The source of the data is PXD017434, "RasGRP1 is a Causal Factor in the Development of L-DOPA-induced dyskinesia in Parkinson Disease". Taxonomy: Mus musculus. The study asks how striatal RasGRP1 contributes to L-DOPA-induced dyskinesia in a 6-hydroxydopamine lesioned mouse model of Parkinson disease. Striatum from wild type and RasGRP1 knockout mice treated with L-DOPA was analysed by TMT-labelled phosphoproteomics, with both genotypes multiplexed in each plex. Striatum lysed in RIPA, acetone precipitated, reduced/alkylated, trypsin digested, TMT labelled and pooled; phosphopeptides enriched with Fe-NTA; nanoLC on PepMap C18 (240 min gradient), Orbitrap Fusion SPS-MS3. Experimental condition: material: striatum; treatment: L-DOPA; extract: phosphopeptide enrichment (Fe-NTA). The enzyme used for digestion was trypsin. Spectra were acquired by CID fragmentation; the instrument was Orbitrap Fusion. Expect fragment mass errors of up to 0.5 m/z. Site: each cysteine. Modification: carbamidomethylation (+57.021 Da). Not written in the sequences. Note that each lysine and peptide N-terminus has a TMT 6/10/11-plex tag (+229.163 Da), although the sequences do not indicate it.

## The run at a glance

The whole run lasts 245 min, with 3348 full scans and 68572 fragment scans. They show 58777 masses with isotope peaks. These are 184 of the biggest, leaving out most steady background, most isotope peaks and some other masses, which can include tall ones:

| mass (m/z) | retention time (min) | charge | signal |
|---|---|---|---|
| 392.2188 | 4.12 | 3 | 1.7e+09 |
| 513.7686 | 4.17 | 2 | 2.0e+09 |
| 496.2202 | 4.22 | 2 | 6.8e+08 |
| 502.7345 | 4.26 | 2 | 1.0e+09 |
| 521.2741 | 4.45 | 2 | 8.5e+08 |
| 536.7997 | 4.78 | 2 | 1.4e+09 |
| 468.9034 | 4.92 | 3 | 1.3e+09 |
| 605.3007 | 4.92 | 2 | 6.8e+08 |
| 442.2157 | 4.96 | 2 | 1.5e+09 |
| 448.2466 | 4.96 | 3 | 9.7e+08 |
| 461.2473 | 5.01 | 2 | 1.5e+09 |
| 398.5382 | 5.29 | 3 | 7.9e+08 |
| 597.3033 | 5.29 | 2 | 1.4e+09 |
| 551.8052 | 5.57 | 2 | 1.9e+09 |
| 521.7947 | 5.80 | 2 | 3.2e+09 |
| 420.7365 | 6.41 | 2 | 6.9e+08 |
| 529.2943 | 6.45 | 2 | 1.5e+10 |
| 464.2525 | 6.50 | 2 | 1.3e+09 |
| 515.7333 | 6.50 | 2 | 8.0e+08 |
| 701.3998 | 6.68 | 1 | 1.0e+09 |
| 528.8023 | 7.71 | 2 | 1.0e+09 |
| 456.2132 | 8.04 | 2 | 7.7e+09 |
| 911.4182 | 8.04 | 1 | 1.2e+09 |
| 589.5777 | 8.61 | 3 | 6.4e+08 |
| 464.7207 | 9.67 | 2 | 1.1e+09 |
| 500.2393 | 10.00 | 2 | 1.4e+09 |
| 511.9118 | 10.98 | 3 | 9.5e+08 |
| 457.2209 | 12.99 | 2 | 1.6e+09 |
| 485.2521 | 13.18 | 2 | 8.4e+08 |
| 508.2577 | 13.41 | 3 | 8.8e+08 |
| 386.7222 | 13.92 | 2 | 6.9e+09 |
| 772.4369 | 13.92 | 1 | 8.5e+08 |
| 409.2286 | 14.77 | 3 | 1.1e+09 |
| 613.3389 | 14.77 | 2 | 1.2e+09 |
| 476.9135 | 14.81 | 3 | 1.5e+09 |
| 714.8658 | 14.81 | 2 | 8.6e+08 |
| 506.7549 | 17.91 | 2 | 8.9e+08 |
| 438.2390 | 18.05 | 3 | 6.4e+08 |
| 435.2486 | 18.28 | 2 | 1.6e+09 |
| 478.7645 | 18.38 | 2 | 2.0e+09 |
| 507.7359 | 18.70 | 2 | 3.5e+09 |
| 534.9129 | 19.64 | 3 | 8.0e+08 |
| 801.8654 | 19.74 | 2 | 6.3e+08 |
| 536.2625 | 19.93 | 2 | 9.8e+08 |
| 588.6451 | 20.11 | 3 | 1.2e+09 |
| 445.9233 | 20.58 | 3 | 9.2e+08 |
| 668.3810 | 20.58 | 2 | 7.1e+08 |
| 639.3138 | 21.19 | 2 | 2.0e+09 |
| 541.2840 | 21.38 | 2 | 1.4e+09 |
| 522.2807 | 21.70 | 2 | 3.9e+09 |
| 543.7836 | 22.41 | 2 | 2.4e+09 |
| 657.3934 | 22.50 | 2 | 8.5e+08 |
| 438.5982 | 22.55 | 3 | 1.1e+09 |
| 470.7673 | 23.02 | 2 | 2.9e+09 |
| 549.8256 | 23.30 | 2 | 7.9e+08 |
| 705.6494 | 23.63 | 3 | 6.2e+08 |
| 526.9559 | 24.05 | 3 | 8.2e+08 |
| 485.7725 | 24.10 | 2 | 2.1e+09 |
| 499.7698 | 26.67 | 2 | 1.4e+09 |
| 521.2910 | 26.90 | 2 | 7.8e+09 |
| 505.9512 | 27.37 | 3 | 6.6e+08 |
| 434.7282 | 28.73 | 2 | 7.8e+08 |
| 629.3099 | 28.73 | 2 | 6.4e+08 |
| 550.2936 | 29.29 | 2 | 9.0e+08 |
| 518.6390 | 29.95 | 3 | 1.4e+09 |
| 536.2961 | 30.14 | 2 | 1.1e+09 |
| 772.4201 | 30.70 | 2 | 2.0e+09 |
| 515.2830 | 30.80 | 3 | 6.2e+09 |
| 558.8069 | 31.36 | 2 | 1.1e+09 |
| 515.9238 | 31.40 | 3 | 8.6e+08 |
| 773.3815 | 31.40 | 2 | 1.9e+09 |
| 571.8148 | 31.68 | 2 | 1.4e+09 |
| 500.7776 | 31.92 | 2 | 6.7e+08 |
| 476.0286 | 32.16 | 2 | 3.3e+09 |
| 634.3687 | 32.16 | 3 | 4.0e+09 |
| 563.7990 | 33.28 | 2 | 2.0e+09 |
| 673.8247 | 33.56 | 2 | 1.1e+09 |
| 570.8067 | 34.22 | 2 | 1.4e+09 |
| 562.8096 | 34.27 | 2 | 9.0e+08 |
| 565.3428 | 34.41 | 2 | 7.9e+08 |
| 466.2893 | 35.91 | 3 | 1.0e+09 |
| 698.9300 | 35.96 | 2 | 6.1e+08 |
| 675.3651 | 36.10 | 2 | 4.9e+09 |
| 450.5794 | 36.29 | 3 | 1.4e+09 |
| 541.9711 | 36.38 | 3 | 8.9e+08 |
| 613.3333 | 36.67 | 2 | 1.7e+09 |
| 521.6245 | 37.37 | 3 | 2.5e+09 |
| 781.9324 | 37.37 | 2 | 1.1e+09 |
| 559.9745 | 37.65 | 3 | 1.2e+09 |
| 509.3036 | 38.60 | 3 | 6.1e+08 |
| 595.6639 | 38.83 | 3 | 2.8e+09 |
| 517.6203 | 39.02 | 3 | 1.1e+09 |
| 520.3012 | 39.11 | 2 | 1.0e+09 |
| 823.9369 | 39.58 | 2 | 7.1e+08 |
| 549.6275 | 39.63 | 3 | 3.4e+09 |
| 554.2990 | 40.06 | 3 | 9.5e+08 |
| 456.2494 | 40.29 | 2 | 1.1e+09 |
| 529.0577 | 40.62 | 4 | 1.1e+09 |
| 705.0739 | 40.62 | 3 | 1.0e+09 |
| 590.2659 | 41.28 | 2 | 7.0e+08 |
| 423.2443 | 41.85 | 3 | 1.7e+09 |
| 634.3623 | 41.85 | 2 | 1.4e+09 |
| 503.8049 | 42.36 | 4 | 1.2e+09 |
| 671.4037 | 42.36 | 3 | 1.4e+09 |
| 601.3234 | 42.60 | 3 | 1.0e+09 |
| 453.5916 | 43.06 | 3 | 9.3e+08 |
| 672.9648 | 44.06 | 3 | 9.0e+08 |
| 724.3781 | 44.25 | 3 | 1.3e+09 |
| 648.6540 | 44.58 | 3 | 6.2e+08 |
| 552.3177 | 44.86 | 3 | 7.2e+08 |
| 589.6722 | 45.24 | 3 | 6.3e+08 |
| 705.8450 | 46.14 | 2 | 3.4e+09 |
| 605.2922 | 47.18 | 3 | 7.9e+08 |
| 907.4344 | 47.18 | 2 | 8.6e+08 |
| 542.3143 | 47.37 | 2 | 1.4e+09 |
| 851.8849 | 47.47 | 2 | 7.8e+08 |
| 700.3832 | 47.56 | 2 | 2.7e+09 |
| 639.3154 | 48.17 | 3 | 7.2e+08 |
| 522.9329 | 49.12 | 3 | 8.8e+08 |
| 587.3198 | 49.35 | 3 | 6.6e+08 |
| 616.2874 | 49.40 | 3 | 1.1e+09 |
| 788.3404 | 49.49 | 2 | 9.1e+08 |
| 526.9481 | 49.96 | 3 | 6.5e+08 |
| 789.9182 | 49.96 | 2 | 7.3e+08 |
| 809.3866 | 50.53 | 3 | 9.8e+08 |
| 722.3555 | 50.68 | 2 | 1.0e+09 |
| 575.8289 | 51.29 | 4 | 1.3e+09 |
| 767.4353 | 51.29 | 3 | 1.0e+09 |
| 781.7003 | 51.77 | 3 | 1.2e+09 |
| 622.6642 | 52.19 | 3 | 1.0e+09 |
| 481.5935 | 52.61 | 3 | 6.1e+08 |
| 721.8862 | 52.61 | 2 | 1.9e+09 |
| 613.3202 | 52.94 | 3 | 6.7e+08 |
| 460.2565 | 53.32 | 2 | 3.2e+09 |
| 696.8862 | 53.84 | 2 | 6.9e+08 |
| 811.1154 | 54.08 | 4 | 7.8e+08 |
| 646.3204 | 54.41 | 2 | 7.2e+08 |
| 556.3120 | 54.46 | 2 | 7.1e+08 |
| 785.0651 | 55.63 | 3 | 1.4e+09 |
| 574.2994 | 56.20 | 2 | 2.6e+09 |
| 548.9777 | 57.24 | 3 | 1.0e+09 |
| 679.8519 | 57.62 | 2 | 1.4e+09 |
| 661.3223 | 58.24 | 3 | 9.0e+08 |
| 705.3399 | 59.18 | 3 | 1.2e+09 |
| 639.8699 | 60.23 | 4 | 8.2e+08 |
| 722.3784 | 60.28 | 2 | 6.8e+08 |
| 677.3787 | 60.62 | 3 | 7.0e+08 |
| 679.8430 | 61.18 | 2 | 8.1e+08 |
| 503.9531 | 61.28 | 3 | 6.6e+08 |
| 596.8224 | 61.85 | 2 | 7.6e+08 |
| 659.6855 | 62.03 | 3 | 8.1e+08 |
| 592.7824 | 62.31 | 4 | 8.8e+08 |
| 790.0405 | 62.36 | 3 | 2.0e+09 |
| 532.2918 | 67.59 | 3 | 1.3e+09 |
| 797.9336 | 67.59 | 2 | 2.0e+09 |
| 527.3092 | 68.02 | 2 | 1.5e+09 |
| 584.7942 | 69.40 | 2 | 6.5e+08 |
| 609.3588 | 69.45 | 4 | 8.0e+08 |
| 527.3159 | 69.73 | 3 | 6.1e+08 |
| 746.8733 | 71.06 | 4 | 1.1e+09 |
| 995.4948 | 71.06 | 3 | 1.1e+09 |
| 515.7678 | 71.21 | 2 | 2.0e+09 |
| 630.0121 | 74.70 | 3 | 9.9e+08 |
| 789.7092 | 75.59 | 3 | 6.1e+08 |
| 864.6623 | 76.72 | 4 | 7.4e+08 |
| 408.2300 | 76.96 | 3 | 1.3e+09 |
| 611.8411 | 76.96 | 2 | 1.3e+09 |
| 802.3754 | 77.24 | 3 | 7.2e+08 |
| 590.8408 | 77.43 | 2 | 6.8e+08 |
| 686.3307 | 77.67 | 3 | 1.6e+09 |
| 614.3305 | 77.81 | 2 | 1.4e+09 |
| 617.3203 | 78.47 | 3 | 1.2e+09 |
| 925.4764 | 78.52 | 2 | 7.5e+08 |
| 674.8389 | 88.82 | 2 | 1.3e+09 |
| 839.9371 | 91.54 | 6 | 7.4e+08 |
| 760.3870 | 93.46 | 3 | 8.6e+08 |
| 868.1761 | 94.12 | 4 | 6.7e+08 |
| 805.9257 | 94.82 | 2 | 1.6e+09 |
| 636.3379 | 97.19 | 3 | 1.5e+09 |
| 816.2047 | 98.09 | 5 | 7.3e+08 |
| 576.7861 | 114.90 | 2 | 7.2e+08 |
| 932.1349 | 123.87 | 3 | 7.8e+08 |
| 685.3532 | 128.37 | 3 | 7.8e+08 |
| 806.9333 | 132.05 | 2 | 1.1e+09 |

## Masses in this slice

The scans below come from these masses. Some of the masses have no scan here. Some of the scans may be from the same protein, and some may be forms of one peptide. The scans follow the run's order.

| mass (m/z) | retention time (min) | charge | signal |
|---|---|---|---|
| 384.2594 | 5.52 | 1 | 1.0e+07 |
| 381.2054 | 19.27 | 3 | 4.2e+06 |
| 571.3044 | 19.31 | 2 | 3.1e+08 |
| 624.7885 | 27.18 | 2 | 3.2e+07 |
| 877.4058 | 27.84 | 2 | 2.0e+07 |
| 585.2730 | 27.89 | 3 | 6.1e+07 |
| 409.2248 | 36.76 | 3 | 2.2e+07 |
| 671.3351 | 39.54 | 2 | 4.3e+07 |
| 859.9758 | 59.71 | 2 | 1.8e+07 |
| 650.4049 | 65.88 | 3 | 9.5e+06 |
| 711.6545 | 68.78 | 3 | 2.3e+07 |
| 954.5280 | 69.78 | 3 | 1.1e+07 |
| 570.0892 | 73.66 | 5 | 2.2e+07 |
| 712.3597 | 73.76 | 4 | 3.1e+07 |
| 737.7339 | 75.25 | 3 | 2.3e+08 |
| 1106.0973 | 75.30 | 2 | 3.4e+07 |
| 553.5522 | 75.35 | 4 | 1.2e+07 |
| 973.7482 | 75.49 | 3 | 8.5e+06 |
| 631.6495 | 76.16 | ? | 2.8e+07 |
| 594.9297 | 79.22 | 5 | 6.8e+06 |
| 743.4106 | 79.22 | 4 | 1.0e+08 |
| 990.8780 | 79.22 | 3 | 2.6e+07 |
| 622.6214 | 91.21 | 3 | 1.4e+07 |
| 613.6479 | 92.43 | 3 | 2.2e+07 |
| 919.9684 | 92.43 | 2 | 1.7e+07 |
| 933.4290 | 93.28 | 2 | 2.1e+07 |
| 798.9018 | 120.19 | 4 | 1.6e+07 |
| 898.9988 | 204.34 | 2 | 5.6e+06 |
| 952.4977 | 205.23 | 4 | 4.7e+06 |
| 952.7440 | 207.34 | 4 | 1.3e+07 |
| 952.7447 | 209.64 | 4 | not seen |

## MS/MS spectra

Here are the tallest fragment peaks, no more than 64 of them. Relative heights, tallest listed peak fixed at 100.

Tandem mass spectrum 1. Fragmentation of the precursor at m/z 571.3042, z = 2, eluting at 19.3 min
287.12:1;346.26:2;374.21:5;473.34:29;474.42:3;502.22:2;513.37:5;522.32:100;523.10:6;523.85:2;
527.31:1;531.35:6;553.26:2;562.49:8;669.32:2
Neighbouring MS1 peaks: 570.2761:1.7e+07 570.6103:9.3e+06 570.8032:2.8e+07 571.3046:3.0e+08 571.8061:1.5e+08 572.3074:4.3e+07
Call: GSGGT[+79.9663]PK
How sure: 0.90
Runners-up: GS[+79.9663]GGTPK (0.05)
These differ only in where the modification sits.
Identified fragments, taking the likeliest candidate: 374.21 b2+, 473.34 y2+, 474.42 y2+ isotope, 522.32 parent-H3PO4++, 562.49 parent-H2O++, 669.32 b5+

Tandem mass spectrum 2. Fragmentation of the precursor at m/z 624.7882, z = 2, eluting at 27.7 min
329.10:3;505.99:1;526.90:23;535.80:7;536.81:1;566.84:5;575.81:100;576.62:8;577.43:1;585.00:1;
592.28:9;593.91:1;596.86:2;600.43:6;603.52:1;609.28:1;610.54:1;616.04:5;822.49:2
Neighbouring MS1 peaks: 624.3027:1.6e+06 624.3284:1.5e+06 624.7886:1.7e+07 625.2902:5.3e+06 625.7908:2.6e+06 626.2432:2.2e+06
Call: RSS[+79.9663]LS[+79.9663]PGR
How sure: 0.15
Runners-up: RS[+79.9663]SLS[+79.9663]PGR (0.15)
These differ only in where the modification sits.
Identified fragments, taking the likeliest candidate: 329.10 y3+, 575.81 parent-H3PO4++, 592.28 y5-NH3+, 616.04 parent-H2O++, 822.49 b5-H3PO4+

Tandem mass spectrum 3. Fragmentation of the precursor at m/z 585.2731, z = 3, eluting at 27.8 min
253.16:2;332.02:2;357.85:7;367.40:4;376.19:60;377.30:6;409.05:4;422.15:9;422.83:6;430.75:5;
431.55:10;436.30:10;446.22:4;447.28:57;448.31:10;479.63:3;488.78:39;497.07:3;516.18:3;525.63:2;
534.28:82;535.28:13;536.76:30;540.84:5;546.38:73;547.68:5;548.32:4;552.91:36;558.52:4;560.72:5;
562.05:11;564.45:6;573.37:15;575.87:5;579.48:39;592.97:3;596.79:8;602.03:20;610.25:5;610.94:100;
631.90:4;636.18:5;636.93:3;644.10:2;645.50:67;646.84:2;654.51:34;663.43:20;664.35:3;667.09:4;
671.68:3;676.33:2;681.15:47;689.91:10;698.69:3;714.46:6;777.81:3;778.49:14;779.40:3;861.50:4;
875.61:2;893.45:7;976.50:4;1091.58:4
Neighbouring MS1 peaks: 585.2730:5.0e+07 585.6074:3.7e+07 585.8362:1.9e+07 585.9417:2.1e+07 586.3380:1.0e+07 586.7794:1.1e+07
Call: HSPT[+79.9663]EDDESAK
How sure: 0.50
Runners-up: HS[+79.9663]PTEDDESAK (0.45)
These differ only in where the modification sits.
Identified fragments, taking the likeliest candidate: 376.19 y1+, 377.30 y1+ isotope, 422.15 b5-H2O++, 431.55 b5++, 436.30 b2-H2O+, 447.28 y2+, 448.31 y2+ isotope, 488.78 b6++, 534.28 y3+, 535.28 y3+ isotope, 546.38 b7++, 552.91 parent-H3PO4+++, 562.05 b8-H3PO4++, 579.48 parent-H2O+++, 610.94 b8++, 645.50 y10-H3PO4++ or b9-H2O++, 654.51 b9++, 663.43 y4+, 664.35 y4+ isotope, 689.91 b10++, 778.49 y5+, 779.40 y5+ isotope, 861.50 b5+, 893.45 y6+, 976.50 b6+, 1091.58 b7+

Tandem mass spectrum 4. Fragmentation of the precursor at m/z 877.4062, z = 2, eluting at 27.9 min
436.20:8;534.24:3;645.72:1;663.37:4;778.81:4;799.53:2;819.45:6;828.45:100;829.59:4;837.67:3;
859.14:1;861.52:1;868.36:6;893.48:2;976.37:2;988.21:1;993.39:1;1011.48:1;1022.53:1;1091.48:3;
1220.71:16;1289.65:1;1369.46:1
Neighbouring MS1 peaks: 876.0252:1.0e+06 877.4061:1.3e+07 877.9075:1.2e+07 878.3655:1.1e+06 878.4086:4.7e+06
Call: HS[+79.9663]PTEDDESAK
How sure: 0.99
Identified fragments: 436.20 b2-H3PO4+, 663.37 y4+, 828.45 parent-H3PO4++, 868.36 parent-H2O++, 893.48 y6+, 976.37 b6+, 993.39 b7-H3PO4+, 1091.48 b7+, 1220.71 y9+, 1289.65 y10-H3PO4+

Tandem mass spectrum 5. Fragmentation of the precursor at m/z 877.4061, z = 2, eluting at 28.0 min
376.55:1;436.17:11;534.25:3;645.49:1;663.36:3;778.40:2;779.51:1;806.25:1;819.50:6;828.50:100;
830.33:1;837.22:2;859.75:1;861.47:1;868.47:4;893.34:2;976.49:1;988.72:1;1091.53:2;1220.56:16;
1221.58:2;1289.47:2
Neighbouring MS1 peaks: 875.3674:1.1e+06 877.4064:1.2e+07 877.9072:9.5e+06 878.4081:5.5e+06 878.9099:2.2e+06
The same precursor as scan 4 and at about the same time. Shared peaks include scan 4's b6+, b7+ and y4+.
Call: HS[+79.9663]PTEDDESAK
How sure: 0.99
Identified fragments: 436.17 b2-H3PO4+, 663.36 y4+, 778.40 y5+, 779.51 y5+ isotope, 828.50 parent-H3PO4++, 861.47 b5+, 868.47 parent-H2O++, 976.49 b6+, 1091.53 b7+, 1220.56 y9+ or b8+

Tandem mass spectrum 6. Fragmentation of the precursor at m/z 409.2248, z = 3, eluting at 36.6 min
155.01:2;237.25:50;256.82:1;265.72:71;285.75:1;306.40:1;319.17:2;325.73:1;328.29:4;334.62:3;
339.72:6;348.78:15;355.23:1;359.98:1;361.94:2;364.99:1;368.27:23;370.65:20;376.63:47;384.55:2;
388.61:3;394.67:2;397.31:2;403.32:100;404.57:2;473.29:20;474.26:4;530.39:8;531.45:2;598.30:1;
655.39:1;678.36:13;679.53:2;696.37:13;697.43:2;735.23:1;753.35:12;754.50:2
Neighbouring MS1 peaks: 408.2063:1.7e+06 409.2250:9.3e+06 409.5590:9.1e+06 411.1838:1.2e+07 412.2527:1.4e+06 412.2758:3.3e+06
Call: TS[+79.9663]PTGPK
How sure: 0.75
Runners-up: T[+79.9663]SPTGPK (0.10)
These differ only in where the modification sits.
Identified fragments, taking the likeliest candidate: 237.25 y2++, 265.72 y3++, 328.29 b5-H3PO4++, 339.72 b4-H2O++, 348.78 b4++, 368.27 b5-H2O++, 376.63 parent-H3PO4+++, 403.32 parent-H2O+++, 473.29 y2+, 474.26 y2+ isotope, 530.39 y3+, 531.45 y3+ isotope, 655.39 b5-H3PO4+, 678.36 b4-H2O+, 679.53 b4-H2O+ isotope, 696.37 b4+, 697.43 b4+ isotope, 753.35 b5+, 754.50 b5+ isotope

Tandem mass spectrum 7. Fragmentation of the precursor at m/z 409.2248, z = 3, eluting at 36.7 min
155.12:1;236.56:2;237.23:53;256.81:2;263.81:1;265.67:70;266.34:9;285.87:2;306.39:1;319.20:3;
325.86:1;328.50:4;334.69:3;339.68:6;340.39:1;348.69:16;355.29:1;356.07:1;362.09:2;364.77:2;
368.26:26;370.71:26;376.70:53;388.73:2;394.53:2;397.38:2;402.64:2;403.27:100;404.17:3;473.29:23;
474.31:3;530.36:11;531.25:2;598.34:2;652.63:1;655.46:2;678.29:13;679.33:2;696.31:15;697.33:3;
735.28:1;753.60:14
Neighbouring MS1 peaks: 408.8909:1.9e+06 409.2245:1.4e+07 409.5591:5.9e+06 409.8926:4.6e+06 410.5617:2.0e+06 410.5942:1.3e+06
Call: TS[+79.9663]PTGPK
How sure: 0.80
Runners-up: T[+79.9663]SPTGPK (0.10)
These differ only in where the modification sits.
Identified fragments, taking the likeliest candidate: 237.23 y2++, 265.67 y3++, 339.68 b4-H2O++, 348.69 b4++, 368.26 b5-H2O++, 376.70 parent-H3PO4+++, 403.27 parent-H2O+++, 473.29 y2+, 474.31 y2+ isotope, 530.36 y3+, 531.25 y3+ isotope, 598.34 b4-H3PO4+, 655.46 b5-H3PO4+, 678.29 b4-H2O+, 679.33 b4-H2O+ isotope, 696.31 b4+, 697.33 b4+ isotope

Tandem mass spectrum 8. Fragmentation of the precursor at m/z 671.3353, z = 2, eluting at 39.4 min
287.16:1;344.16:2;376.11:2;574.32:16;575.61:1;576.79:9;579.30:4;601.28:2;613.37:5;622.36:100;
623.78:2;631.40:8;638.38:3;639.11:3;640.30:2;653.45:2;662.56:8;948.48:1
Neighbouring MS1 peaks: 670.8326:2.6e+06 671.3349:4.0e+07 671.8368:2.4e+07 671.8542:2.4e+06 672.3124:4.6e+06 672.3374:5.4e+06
Call: GGPCS[+79.9663]PTK
How sure: 0.99
Identified fragments: 287.16 b1+, 344.16 b2+, 574.32 y3+, 601.28 b4+, 622.36 parent-H3PO4++, 662.56 parent-H2O++

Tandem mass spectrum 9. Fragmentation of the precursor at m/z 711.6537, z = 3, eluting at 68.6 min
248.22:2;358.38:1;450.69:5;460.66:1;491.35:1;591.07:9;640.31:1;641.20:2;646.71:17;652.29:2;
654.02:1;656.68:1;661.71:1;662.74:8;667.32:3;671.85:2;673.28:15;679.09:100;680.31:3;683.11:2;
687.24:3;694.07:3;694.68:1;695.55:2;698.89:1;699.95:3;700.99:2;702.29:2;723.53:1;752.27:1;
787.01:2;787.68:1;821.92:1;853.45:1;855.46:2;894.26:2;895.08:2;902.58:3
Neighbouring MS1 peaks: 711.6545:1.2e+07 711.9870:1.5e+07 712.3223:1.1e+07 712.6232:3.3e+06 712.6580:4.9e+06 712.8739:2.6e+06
Call: unassigned

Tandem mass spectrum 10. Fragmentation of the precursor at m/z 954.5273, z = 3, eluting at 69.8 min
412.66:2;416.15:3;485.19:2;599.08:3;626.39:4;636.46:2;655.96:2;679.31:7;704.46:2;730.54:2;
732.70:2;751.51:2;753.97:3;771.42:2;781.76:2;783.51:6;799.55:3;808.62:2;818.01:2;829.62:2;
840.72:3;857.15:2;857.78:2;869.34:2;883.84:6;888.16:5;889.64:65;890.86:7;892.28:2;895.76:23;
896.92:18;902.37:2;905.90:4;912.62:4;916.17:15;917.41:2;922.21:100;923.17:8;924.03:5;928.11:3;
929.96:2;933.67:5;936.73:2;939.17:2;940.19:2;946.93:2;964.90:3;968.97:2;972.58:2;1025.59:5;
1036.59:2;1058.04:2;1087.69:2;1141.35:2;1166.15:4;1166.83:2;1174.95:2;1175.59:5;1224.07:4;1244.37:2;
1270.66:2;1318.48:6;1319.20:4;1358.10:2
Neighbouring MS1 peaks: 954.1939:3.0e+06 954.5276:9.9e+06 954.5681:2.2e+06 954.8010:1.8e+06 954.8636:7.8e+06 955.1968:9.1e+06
Call: ADS[+79.9663]RES[+79.9663]LKPATKPVASK
How sure: 0.75
Runners-up: ADS[+79.9663]RESLKPAT[+79.9663]KPVASK (0.05)
These differ only in where the modification sits.
Identified fragments, taking the likeliest candidate: 416.15 b2+, 485.19 b3-H3PO4+, 704.46 b8-H3PO4++, 888.16 b11++, 922.21 parent-H3PO4+++, 1174.95 y15-H3PO4++

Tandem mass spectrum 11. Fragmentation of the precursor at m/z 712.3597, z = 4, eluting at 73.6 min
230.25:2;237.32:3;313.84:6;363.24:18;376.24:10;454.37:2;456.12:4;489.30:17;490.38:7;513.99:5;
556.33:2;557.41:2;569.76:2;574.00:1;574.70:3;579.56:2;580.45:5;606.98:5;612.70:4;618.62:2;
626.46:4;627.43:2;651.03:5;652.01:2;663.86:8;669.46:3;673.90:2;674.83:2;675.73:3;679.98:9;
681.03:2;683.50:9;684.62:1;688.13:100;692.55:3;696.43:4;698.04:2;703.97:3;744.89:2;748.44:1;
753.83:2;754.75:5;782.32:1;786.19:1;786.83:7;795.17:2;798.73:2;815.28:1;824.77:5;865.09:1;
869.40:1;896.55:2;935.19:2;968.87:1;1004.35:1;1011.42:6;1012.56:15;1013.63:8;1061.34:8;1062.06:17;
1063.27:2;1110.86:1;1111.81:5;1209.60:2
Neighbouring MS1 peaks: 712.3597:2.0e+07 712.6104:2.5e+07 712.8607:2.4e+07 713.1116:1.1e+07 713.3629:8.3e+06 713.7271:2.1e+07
Call: HSPTEDDES[+79.9663]AKAEADVHLK
How sure: 0.98
Identified fragments: 313.84 y3++, 363.24 y4++, 376.24 y1+, 489.30 y2+, 490.38 y2+ isotope, 626.46 y3+, 683.50 y14-H2O+++, 688.13 parent-H3PO4++++, 896.55 b6+, 1011.42 b7+, 1012.56 b15-H3PO4++

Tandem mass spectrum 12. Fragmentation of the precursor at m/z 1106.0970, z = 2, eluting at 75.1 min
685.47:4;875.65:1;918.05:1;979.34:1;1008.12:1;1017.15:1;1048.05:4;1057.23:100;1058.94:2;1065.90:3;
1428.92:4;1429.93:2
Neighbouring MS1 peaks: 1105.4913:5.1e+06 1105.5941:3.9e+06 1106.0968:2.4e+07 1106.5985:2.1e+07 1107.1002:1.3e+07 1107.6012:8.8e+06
Call: EEQS[+79.9663]PVKAEVAEK
How sure: 0.90
Identified fragments: 685.47 b4-H3PO4+, 979.34 b6+, 1057.23 parent-H3PO4++, 1428.92 y9+, 1429.93 y9+ isotope

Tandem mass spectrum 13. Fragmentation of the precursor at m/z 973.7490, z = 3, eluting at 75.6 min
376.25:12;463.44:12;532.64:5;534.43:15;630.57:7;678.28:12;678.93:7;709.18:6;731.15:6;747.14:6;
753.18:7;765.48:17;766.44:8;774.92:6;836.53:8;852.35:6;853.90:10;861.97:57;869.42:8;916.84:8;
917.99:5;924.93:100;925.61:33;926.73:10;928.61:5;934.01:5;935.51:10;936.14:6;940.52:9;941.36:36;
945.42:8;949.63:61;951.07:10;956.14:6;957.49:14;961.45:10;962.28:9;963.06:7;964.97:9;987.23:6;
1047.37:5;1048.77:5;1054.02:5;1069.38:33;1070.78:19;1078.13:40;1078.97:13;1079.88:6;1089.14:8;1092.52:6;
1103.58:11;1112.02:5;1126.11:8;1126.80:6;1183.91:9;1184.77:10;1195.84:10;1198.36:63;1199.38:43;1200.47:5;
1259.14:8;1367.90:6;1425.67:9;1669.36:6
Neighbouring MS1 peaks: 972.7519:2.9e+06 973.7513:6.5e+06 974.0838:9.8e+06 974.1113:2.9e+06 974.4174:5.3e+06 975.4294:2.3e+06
Call: AET[+79.9663]EEAEEPEEDGEDNASGSASK
How sure: 0.90
Identified fragments: 376.25 y1+, 463.44 y2+, 534.43 y3+, 678.28 y5+, 765.48 y6+, 766.44 y6+ isotope, 836.53 y7+, 869.42 b5+, 916.84 y16-H2O++, 925.61 y16++, 940.52 b6+, 941.36 parent-H3PO4+++, 1047.37 y9-H2O+, 1069.38 b7+, 1078.13 b17++, 1198.36 b8+, 1199.38 b8+ isotope

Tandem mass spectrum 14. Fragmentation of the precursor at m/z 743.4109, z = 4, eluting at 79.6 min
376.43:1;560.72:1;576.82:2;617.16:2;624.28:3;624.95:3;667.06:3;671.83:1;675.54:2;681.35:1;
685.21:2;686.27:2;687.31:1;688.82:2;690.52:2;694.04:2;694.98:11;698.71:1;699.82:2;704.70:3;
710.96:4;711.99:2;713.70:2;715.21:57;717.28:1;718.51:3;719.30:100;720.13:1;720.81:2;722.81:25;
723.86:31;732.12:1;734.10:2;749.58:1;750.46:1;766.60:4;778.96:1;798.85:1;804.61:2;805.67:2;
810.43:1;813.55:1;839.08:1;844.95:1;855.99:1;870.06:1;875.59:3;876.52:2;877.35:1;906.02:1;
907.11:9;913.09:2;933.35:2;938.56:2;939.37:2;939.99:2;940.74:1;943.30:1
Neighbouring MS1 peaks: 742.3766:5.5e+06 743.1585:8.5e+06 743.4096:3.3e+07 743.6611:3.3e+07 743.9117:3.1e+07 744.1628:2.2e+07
Call: EVSSKEEQS[+79.9663]PVKAEVAEK
How sure: 0.98
Identified fragments: 675.54 y4+, 715.21 y9++, 719.30 parent-H3PO4++++, 722.81 b9-H3PO4++, 875.59 y6+, 876.52 y6+ isotope

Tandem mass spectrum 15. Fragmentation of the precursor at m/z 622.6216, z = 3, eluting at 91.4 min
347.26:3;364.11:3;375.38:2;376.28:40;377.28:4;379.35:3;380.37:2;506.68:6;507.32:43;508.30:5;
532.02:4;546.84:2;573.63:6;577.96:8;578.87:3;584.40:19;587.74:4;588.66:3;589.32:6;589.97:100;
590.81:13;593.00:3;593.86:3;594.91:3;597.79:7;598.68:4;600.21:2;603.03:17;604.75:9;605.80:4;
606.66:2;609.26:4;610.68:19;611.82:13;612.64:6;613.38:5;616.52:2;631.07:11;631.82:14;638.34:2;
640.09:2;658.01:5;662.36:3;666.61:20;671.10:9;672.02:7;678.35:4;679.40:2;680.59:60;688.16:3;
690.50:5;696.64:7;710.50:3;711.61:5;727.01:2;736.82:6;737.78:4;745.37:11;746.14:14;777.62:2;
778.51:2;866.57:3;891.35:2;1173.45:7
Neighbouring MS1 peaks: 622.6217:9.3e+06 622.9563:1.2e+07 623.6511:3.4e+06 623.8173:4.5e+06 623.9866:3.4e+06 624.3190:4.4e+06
Call: SQGSTSNS[+79.9663]DWMK
How sure: 0.90
Runners-up: SQGSTS[+79.9663]NSDWMK (0.10)
These differ only in where the modification sits.
Identified fragments, taking the likeliest candidate: 376.28 y1+, 377.28 y1+ isotope, 507.32 y2+, 508.30 y2+ isotope, 589.32 b4+, 589.97 parent-H3PO4+++, 680.59 b10++, 690.50 b5+, 746.14 b11++, 891.35 b7+, 1173.45 b9+

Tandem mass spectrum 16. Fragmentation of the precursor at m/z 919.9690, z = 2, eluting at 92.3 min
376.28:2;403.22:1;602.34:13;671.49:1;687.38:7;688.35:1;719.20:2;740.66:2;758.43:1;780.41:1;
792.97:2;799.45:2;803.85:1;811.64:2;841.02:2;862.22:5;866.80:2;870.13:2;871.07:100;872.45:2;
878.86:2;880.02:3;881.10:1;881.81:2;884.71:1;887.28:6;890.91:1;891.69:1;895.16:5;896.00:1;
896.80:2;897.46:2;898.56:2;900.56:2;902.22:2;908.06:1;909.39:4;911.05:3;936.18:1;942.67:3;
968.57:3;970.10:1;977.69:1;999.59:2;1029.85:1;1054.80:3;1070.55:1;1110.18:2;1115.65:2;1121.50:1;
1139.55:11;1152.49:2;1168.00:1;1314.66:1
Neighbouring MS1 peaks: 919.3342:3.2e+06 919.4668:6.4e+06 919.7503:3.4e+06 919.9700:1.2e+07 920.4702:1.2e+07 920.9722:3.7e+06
Call: DVQDAIAQS[+79.9663]PEK
How sure: 0.99
Identified fragments: 376.28 y1+, 602.34 y3+, 687.38 b4+, 688.35 b4+ isotope, 799.45 y5-H3PO4+, 871.07 parent-H3PO4++, 897.46 y5+, 911.05 parent-H2O++, 942.67 b7+, 968.57 y6+, 1054.80 y8-H3PO4+, 1139.55 b9-H3PO4+, 1152.49 y8+

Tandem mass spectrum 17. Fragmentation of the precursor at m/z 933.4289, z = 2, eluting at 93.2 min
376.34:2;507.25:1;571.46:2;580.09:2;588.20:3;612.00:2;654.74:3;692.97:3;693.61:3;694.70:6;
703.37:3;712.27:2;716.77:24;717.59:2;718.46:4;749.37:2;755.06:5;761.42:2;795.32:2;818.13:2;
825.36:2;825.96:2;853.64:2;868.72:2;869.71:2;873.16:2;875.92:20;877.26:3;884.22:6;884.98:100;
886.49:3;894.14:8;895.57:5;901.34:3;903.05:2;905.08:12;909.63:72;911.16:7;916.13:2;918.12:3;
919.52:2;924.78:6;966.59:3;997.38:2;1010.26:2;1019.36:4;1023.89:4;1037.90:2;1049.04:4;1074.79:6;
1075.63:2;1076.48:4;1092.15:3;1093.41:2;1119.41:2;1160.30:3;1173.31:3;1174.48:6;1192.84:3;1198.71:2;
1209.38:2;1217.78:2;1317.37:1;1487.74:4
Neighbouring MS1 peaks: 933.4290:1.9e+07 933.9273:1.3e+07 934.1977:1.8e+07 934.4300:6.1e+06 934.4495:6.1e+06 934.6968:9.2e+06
Call: SQGS[+79.9663]TSNSDWMK
How sure: 0.30
Runners-up: SQGSTS[+79.9663]NSDWMK (0.20); S[+79.9663]QGSTSNSDWMK (0.20); SQGST[+79.9663]SNSDWMK (0.20)
These differ only in where the modification sits.
Identified fragments, taking the likeliest candidate: 376.34 y1+, 571.46 b4-H3PO4+, 895.57 y5+, 1173.31 b9+

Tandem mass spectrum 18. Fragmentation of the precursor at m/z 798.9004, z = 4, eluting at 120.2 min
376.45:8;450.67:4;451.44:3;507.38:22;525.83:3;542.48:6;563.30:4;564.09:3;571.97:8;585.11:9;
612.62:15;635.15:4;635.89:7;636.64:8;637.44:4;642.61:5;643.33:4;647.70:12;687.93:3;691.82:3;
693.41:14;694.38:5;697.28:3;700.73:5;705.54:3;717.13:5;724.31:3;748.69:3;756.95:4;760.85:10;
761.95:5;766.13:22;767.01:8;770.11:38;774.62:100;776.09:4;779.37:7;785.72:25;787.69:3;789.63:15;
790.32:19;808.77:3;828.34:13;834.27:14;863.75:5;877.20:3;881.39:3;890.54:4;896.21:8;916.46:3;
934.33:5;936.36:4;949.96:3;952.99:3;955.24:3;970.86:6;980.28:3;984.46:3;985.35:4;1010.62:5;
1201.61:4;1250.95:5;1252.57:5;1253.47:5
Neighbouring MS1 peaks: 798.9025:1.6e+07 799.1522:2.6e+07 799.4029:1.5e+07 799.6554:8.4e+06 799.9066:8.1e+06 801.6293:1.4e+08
Call: KIAELEEERSQGSTSNS[+79.9663]DWMK
How sure: 0.25
Runners-up: KIAELEEERSQGSTS[+79.9663]NSDWMK (0.20); KIAELEEERSQGS[+79.9663]TSNSDWMK (0.20); KIAELEEERS[+79.9663]QGSTSNSDWMK (0.20)
These differ only in where the modification sits.
Identified fragments, taking the likeliest candidate: 376.45 y1+, 507.38 y2+, 636.64 b7++, 693.41 y3+, 694.38 y3+ isotope, 770.11 y12-H3PO4++, 774.62 parent-H3PO4++++, 834.27 b18+++, 896.21 b19+++, 1201.61 b18-H3PO4++

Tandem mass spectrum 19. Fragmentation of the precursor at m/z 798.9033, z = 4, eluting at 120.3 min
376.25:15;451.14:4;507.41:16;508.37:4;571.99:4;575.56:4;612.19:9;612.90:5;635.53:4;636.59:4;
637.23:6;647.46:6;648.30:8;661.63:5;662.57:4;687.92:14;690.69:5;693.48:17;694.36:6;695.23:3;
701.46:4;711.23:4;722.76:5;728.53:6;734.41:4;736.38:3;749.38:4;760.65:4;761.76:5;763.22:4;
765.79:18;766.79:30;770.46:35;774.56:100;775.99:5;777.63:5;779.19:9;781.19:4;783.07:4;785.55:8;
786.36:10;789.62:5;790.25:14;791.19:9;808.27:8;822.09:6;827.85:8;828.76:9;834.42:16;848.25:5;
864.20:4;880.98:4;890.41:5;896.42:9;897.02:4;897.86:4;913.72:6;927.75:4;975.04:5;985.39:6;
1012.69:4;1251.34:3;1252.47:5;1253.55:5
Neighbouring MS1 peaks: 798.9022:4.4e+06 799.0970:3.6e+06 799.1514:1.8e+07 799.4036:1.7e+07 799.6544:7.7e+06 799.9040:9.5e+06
Call: KIAELEEERSQGSTSNS[+79.9663]DWMK
How sure: 0.35
Runners-up: KIAELEEERSQGSTS[+79.9663]NSDWMK (0.25); KIAELEEERSQGS[+79.9663]TSNSDWMK (0.20); KIAELEEERSQGST[+79.9663]SNSDWMK (0.10)
These differ only in where the modification sits.
Identified fragments, taking the likeliest candidate: 376.25 y1+, 507.41 y2+, 508.37 y2+ isotope, 693.48 y3+, 694.36 y3+ isotope, 766.79 y11-H2O++ or y11-NH3++, 774.56 parent-H3PO4++++, 779.19 b9++, 808.27 y4+ or y18+++, 834.42 b18+++, 896.42 b19+++, 897.02 y13++

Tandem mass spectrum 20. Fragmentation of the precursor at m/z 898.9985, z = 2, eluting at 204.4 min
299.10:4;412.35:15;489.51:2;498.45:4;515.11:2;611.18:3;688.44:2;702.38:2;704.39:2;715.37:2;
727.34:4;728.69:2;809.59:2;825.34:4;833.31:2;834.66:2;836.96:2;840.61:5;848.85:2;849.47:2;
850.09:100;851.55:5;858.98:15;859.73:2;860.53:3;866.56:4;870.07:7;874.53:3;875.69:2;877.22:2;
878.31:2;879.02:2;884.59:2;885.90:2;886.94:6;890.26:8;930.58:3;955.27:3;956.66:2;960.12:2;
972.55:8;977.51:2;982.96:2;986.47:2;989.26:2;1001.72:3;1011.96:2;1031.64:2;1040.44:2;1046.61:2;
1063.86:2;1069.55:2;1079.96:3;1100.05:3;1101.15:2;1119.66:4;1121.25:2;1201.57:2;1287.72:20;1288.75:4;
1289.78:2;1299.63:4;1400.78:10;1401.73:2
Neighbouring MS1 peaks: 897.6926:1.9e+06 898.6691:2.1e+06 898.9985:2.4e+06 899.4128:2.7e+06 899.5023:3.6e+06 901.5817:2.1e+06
Call: S[+79.9663]LPAFPTYLPLIR
How sure: 0.99
Identified fragments: 412.35 b2-H3PO4+, 498.45 y4+, 727.34 b5-H3PO4+, 825.34 b5+, 850.09 parent-H3PO4++, 972.55 y8+, 1119.66 y9+, 1201.57 b9-H3PO4+, 1287.72 y11+, 1288.75 y11+ isotope, 1299.63 b9+, 1400.78 y12+, 1401.73 y12+ isotope

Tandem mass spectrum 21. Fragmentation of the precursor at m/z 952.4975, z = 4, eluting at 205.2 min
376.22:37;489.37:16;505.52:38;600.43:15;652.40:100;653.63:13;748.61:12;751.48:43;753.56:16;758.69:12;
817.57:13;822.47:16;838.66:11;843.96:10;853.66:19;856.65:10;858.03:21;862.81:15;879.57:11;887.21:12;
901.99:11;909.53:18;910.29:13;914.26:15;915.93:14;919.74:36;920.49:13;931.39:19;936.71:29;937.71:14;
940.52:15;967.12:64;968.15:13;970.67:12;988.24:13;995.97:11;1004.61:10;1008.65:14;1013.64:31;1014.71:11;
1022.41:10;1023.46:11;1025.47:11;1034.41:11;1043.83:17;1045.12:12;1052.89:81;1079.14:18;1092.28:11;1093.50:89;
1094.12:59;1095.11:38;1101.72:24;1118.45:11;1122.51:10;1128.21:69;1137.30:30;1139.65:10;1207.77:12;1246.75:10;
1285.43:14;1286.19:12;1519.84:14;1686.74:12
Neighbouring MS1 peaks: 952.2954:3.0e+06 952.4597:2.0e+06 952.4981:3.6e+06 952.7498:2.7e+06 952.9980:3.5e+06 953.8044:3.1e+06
Call: FNGS[+79.9663]TEALDKLDADAVSPTVSQLSAVFEK
How sure: 0.60
Runners-up: FNGST[+79.9663]EALDKLDADAVSPTVSQLSAVFEK (0.35)
These differ only in where the modification sits.
Identified fragments, taking the likeliest candidate: 376.22 y1+, 505.52 y2+, 652.40 y3+, 751.48 y4+, 822.47 y5+, 858.03 b11++, 901.99 b13-H3PO4++, 909.53 y6+, 915.93 b12++, 931.39 y22+++, 1004.61 y7-H2O+, 1008.65 b14++, 1093.50 b16++, 1128.21 b17-H2O++, 1137.30 b17++, 1519.84 b25-H2O++

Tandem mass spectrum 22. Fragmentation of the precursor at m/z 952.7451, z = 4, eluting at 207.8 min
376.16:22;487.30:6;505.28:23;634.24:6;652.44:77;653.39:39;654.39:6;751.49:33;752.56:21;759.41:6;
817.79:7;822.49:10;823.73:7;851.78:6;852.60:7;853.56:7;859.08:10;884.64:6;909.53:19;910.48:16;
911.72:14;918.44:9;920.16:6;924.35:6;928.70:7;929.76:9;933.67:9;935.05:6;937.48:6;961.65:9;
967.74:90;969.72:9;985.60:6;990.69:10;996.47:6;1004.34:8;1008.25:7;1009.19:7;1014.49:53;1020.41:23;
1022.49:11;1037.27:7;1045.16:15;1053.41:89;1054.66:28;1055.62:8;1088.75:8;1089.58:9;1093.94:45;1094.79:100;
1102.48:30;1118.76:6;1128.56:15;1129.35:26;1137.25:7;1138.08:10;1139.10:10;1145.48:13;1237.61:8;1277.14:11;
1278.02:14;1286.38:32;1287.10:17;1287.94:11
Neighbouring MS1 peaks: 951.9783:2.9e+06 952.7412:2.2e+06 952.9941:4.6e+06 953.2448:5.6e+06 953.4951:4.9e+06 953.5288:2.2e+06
Call: FN[+0.9840]GSTEALDKLDADAVSPT[+79.9663]VSQLSAVFEK
How sure: 0.60
Runners-up: FNGS[+79.9663]TEALDKLDADAVSPTVSQLSAVFEK as its M+1 isotope (0.10); FNGSTEALDKLDADAVS[+79.9663]PTVSQLSAVFEK as its M+1 isotope (0.05); FNGST[+79.9663]EALDKLDADAVSPTVSQLSAVFEK as its M+1 isotope (0.05)
Identified fragments, taking the likeliest candidate: 376.16 y1+, 487.30 y2-H2O+, 505.28 y2+, 652.44 y3+, 653.39 y3+ isotope, 751.49 y4+, 752.56 y4+ isotope, 822.49 y5+, 909.53 y6+, 937.48 b7+, 1022.49 y7+ or a8+, 1045.16 b16-H2O++, 1094.79 y19-H3PO4++, 1137.25 b18-H2O++, 1277.14 b20-H2O++, 1286.38 b20++

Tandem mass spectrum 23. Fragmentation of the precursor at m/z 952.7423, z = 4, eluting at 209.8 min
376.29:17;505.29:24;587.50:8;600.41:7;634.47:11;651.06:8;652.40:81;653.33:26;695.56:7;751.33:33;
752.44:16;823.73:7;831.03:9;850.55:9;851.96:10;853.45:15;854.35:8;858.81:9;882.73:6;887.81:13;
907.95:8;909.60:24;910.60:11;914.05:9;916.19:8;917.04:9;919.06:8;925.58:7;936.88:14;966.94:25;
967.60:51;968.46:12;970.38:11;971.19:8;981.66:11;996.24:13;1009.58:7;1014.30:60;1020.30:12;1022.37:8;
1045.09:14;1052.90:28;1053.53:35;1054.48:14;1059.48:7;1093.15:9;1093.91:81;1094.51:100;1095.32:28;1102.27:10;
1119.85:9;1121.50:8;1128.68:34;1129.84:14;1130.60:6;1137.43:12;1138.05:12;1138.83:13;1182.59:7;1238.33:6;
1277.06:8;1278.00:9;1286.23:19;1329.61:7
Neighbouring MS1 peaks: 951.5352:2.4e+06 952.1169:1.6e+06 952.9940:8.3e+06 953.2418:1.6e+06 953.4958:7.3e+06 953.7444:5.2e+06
Call: FN[+0.9840]GSTEALDKLDADAVS[+79.9663]PTVSQLSAVFEK
How sure: 0.65
Runners-up: FNGSTEALDKLDADAVS[+79.9663]PTVSQ[+0.9840]LSAVFEK (0.20)
Identified fragments, taking the likeliest candidate: 376.29 y1+, 505.29 y2+, 634.47 y3-H2O+, 652.40 y3+, 653.33 y3+ isotope, 751.33 y4+, 752.44 y4+ isotope, 887.81 y15-H3PO4++ or y21-H3PO4+++, 909.60 y6+, 910.60 y6+ isotope, 936.88 y15++, 981.66 y23+++, 1045.09 b16-H2O++, 1094.51 y19-H3PO4++, 1128.68 b17-H2O++, 1138.05 b17++, 1277.06 b20-H2O++, 1286.23 b20++, 1329.61 b21++

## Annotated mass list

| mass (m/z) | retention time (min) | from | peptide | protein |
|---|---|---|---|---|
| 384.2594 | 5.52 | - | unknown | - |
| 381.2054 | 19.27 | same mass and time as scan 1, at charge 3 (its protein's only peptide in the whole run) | GSGGT[+79.9663]PK (site uncertain) | Cmtr1 (rests on one peptide) |
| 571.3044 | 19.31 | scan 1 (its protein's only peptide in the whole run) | GSGGT[+79.9663]PK (site uncertain) | Cmtr1 (rests on one peptide) |
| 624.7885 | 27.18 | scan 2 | RSS[+79.9663]LS[+79.9663]PGR (only a guess) | Ddx23, if the peptide is right |
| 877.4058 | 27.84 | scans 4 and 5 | HS[+79.9663]PTEDDESAK | Map1b |
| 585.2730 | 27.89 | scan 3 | HSPT[+79.9663]EDDESAK (site uncertain) | Map1b |
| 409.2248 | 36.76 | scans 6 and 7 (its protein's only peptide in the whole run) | TS[+79.9663]PTGPK (site uncertain) | Mapre3 (rests on one peptide) |
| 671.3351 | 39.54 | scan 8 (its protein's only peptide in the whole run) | GGPCS[+79.9663]PTK | Magi3 (rests on one peptide) |
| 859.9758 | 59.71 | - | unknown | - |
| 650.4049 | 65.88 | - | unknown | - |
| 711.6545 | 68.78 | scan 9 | unknown | - |
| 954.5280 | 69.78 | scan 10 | ADS[+79.9663]RES[+79.9663]LKPATKPVASK (site uncertain) | Map1b |
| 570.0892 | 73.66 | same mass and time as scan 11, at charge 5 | HSPTEDDES[+79.9663]AKAEADVHLK | Map1b |
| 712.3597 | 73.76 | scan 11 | HSPTEDDES[+79.9663]AKAEADVHLK | Map1b |
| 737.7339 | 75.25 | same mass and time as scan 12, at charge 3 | EEQS[+79.9663]PVKAEVAEK | Map1b |
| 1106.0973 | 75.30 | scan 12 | EEQS[+79.9663]PVKAEVAEK | Map1b |
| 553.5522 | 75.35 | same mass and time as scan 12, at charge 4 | EEQS[+79.9663]PVKAEVAEK | Map1b |
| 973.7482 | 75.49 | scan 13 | AET[+79.9663]EEAEEPEEDGEDNASGSASK | Map1b |
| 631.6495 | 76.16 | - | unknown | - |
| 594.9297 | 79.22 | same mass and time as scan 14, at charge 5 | EVSSKEEQS[+79.9663]PVKAEVAEK | Map1b |
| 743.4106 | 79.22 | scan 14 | EVSSKEEQS[+79.9663]PVKAEVAEK | Map1b |
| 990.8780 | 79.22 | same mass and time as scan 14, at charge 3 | EVSSKEEQS[+79.9663]PVKAEVAEK | Map1b |
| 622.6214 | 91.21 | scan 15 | SQGSTSNS[+79.9663]DWMK (site uncertain) | Map1b |
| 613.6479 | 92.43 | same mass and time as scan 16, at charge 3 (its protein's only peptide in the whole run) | DVQDAIAQS[+79.9663]PEK | Sltm (rests on one peptide) |
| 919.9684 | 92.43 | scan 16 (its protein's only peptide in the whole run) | DVQDAIAQS[+79.9663]PEK | Sltm (rests on one peptide) |
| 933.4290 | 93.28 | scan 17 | SQGS[+79.9663]TSNSDWMK (site uncertain) | Map1b |
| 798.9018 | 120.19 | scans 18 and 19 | KIAELEEERSQGSTSNS[+79.9663]DWMK (site uncertain) | Map1b |
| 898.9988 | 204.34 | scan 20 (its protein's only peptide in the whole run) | S[+79.9663]LPAFPTYLPLIR | Lyst (rests on one peptide) |
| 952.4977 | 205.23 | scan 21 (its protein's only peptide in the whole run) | FNGS[+79.9663]TEALDKLDADAVSPTVSQLSAVFEK (site uncertain) | Ppp1r9b (rests on one peptide) |
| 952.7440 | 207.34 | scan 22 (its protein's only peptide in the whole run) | FN[+0.9840]GSTEALDKLDADAVSPT[+79.9663]VSQLSAVFEK (modification uncertain) | Ppp1r9b (rests on one peptide) |
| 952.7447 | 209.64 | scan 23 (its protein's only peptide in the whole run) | FN[+0.9840]GSTEALDKLDADAVS[+79.9663]PTVSQLSAVFEK (uncertain) | Ppp1r9b (rests on one peptide) |

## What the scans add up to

- Scans 3, 4, 5, 10, 11, 12, 13, 14, 15, 17, 18 and 19: 8 peptides of Microtubule-associated protein 1B (Map1b, P14873). These scans cover residues 327-347, 539-555, 606-623 and 943-984 of its 2464 residues.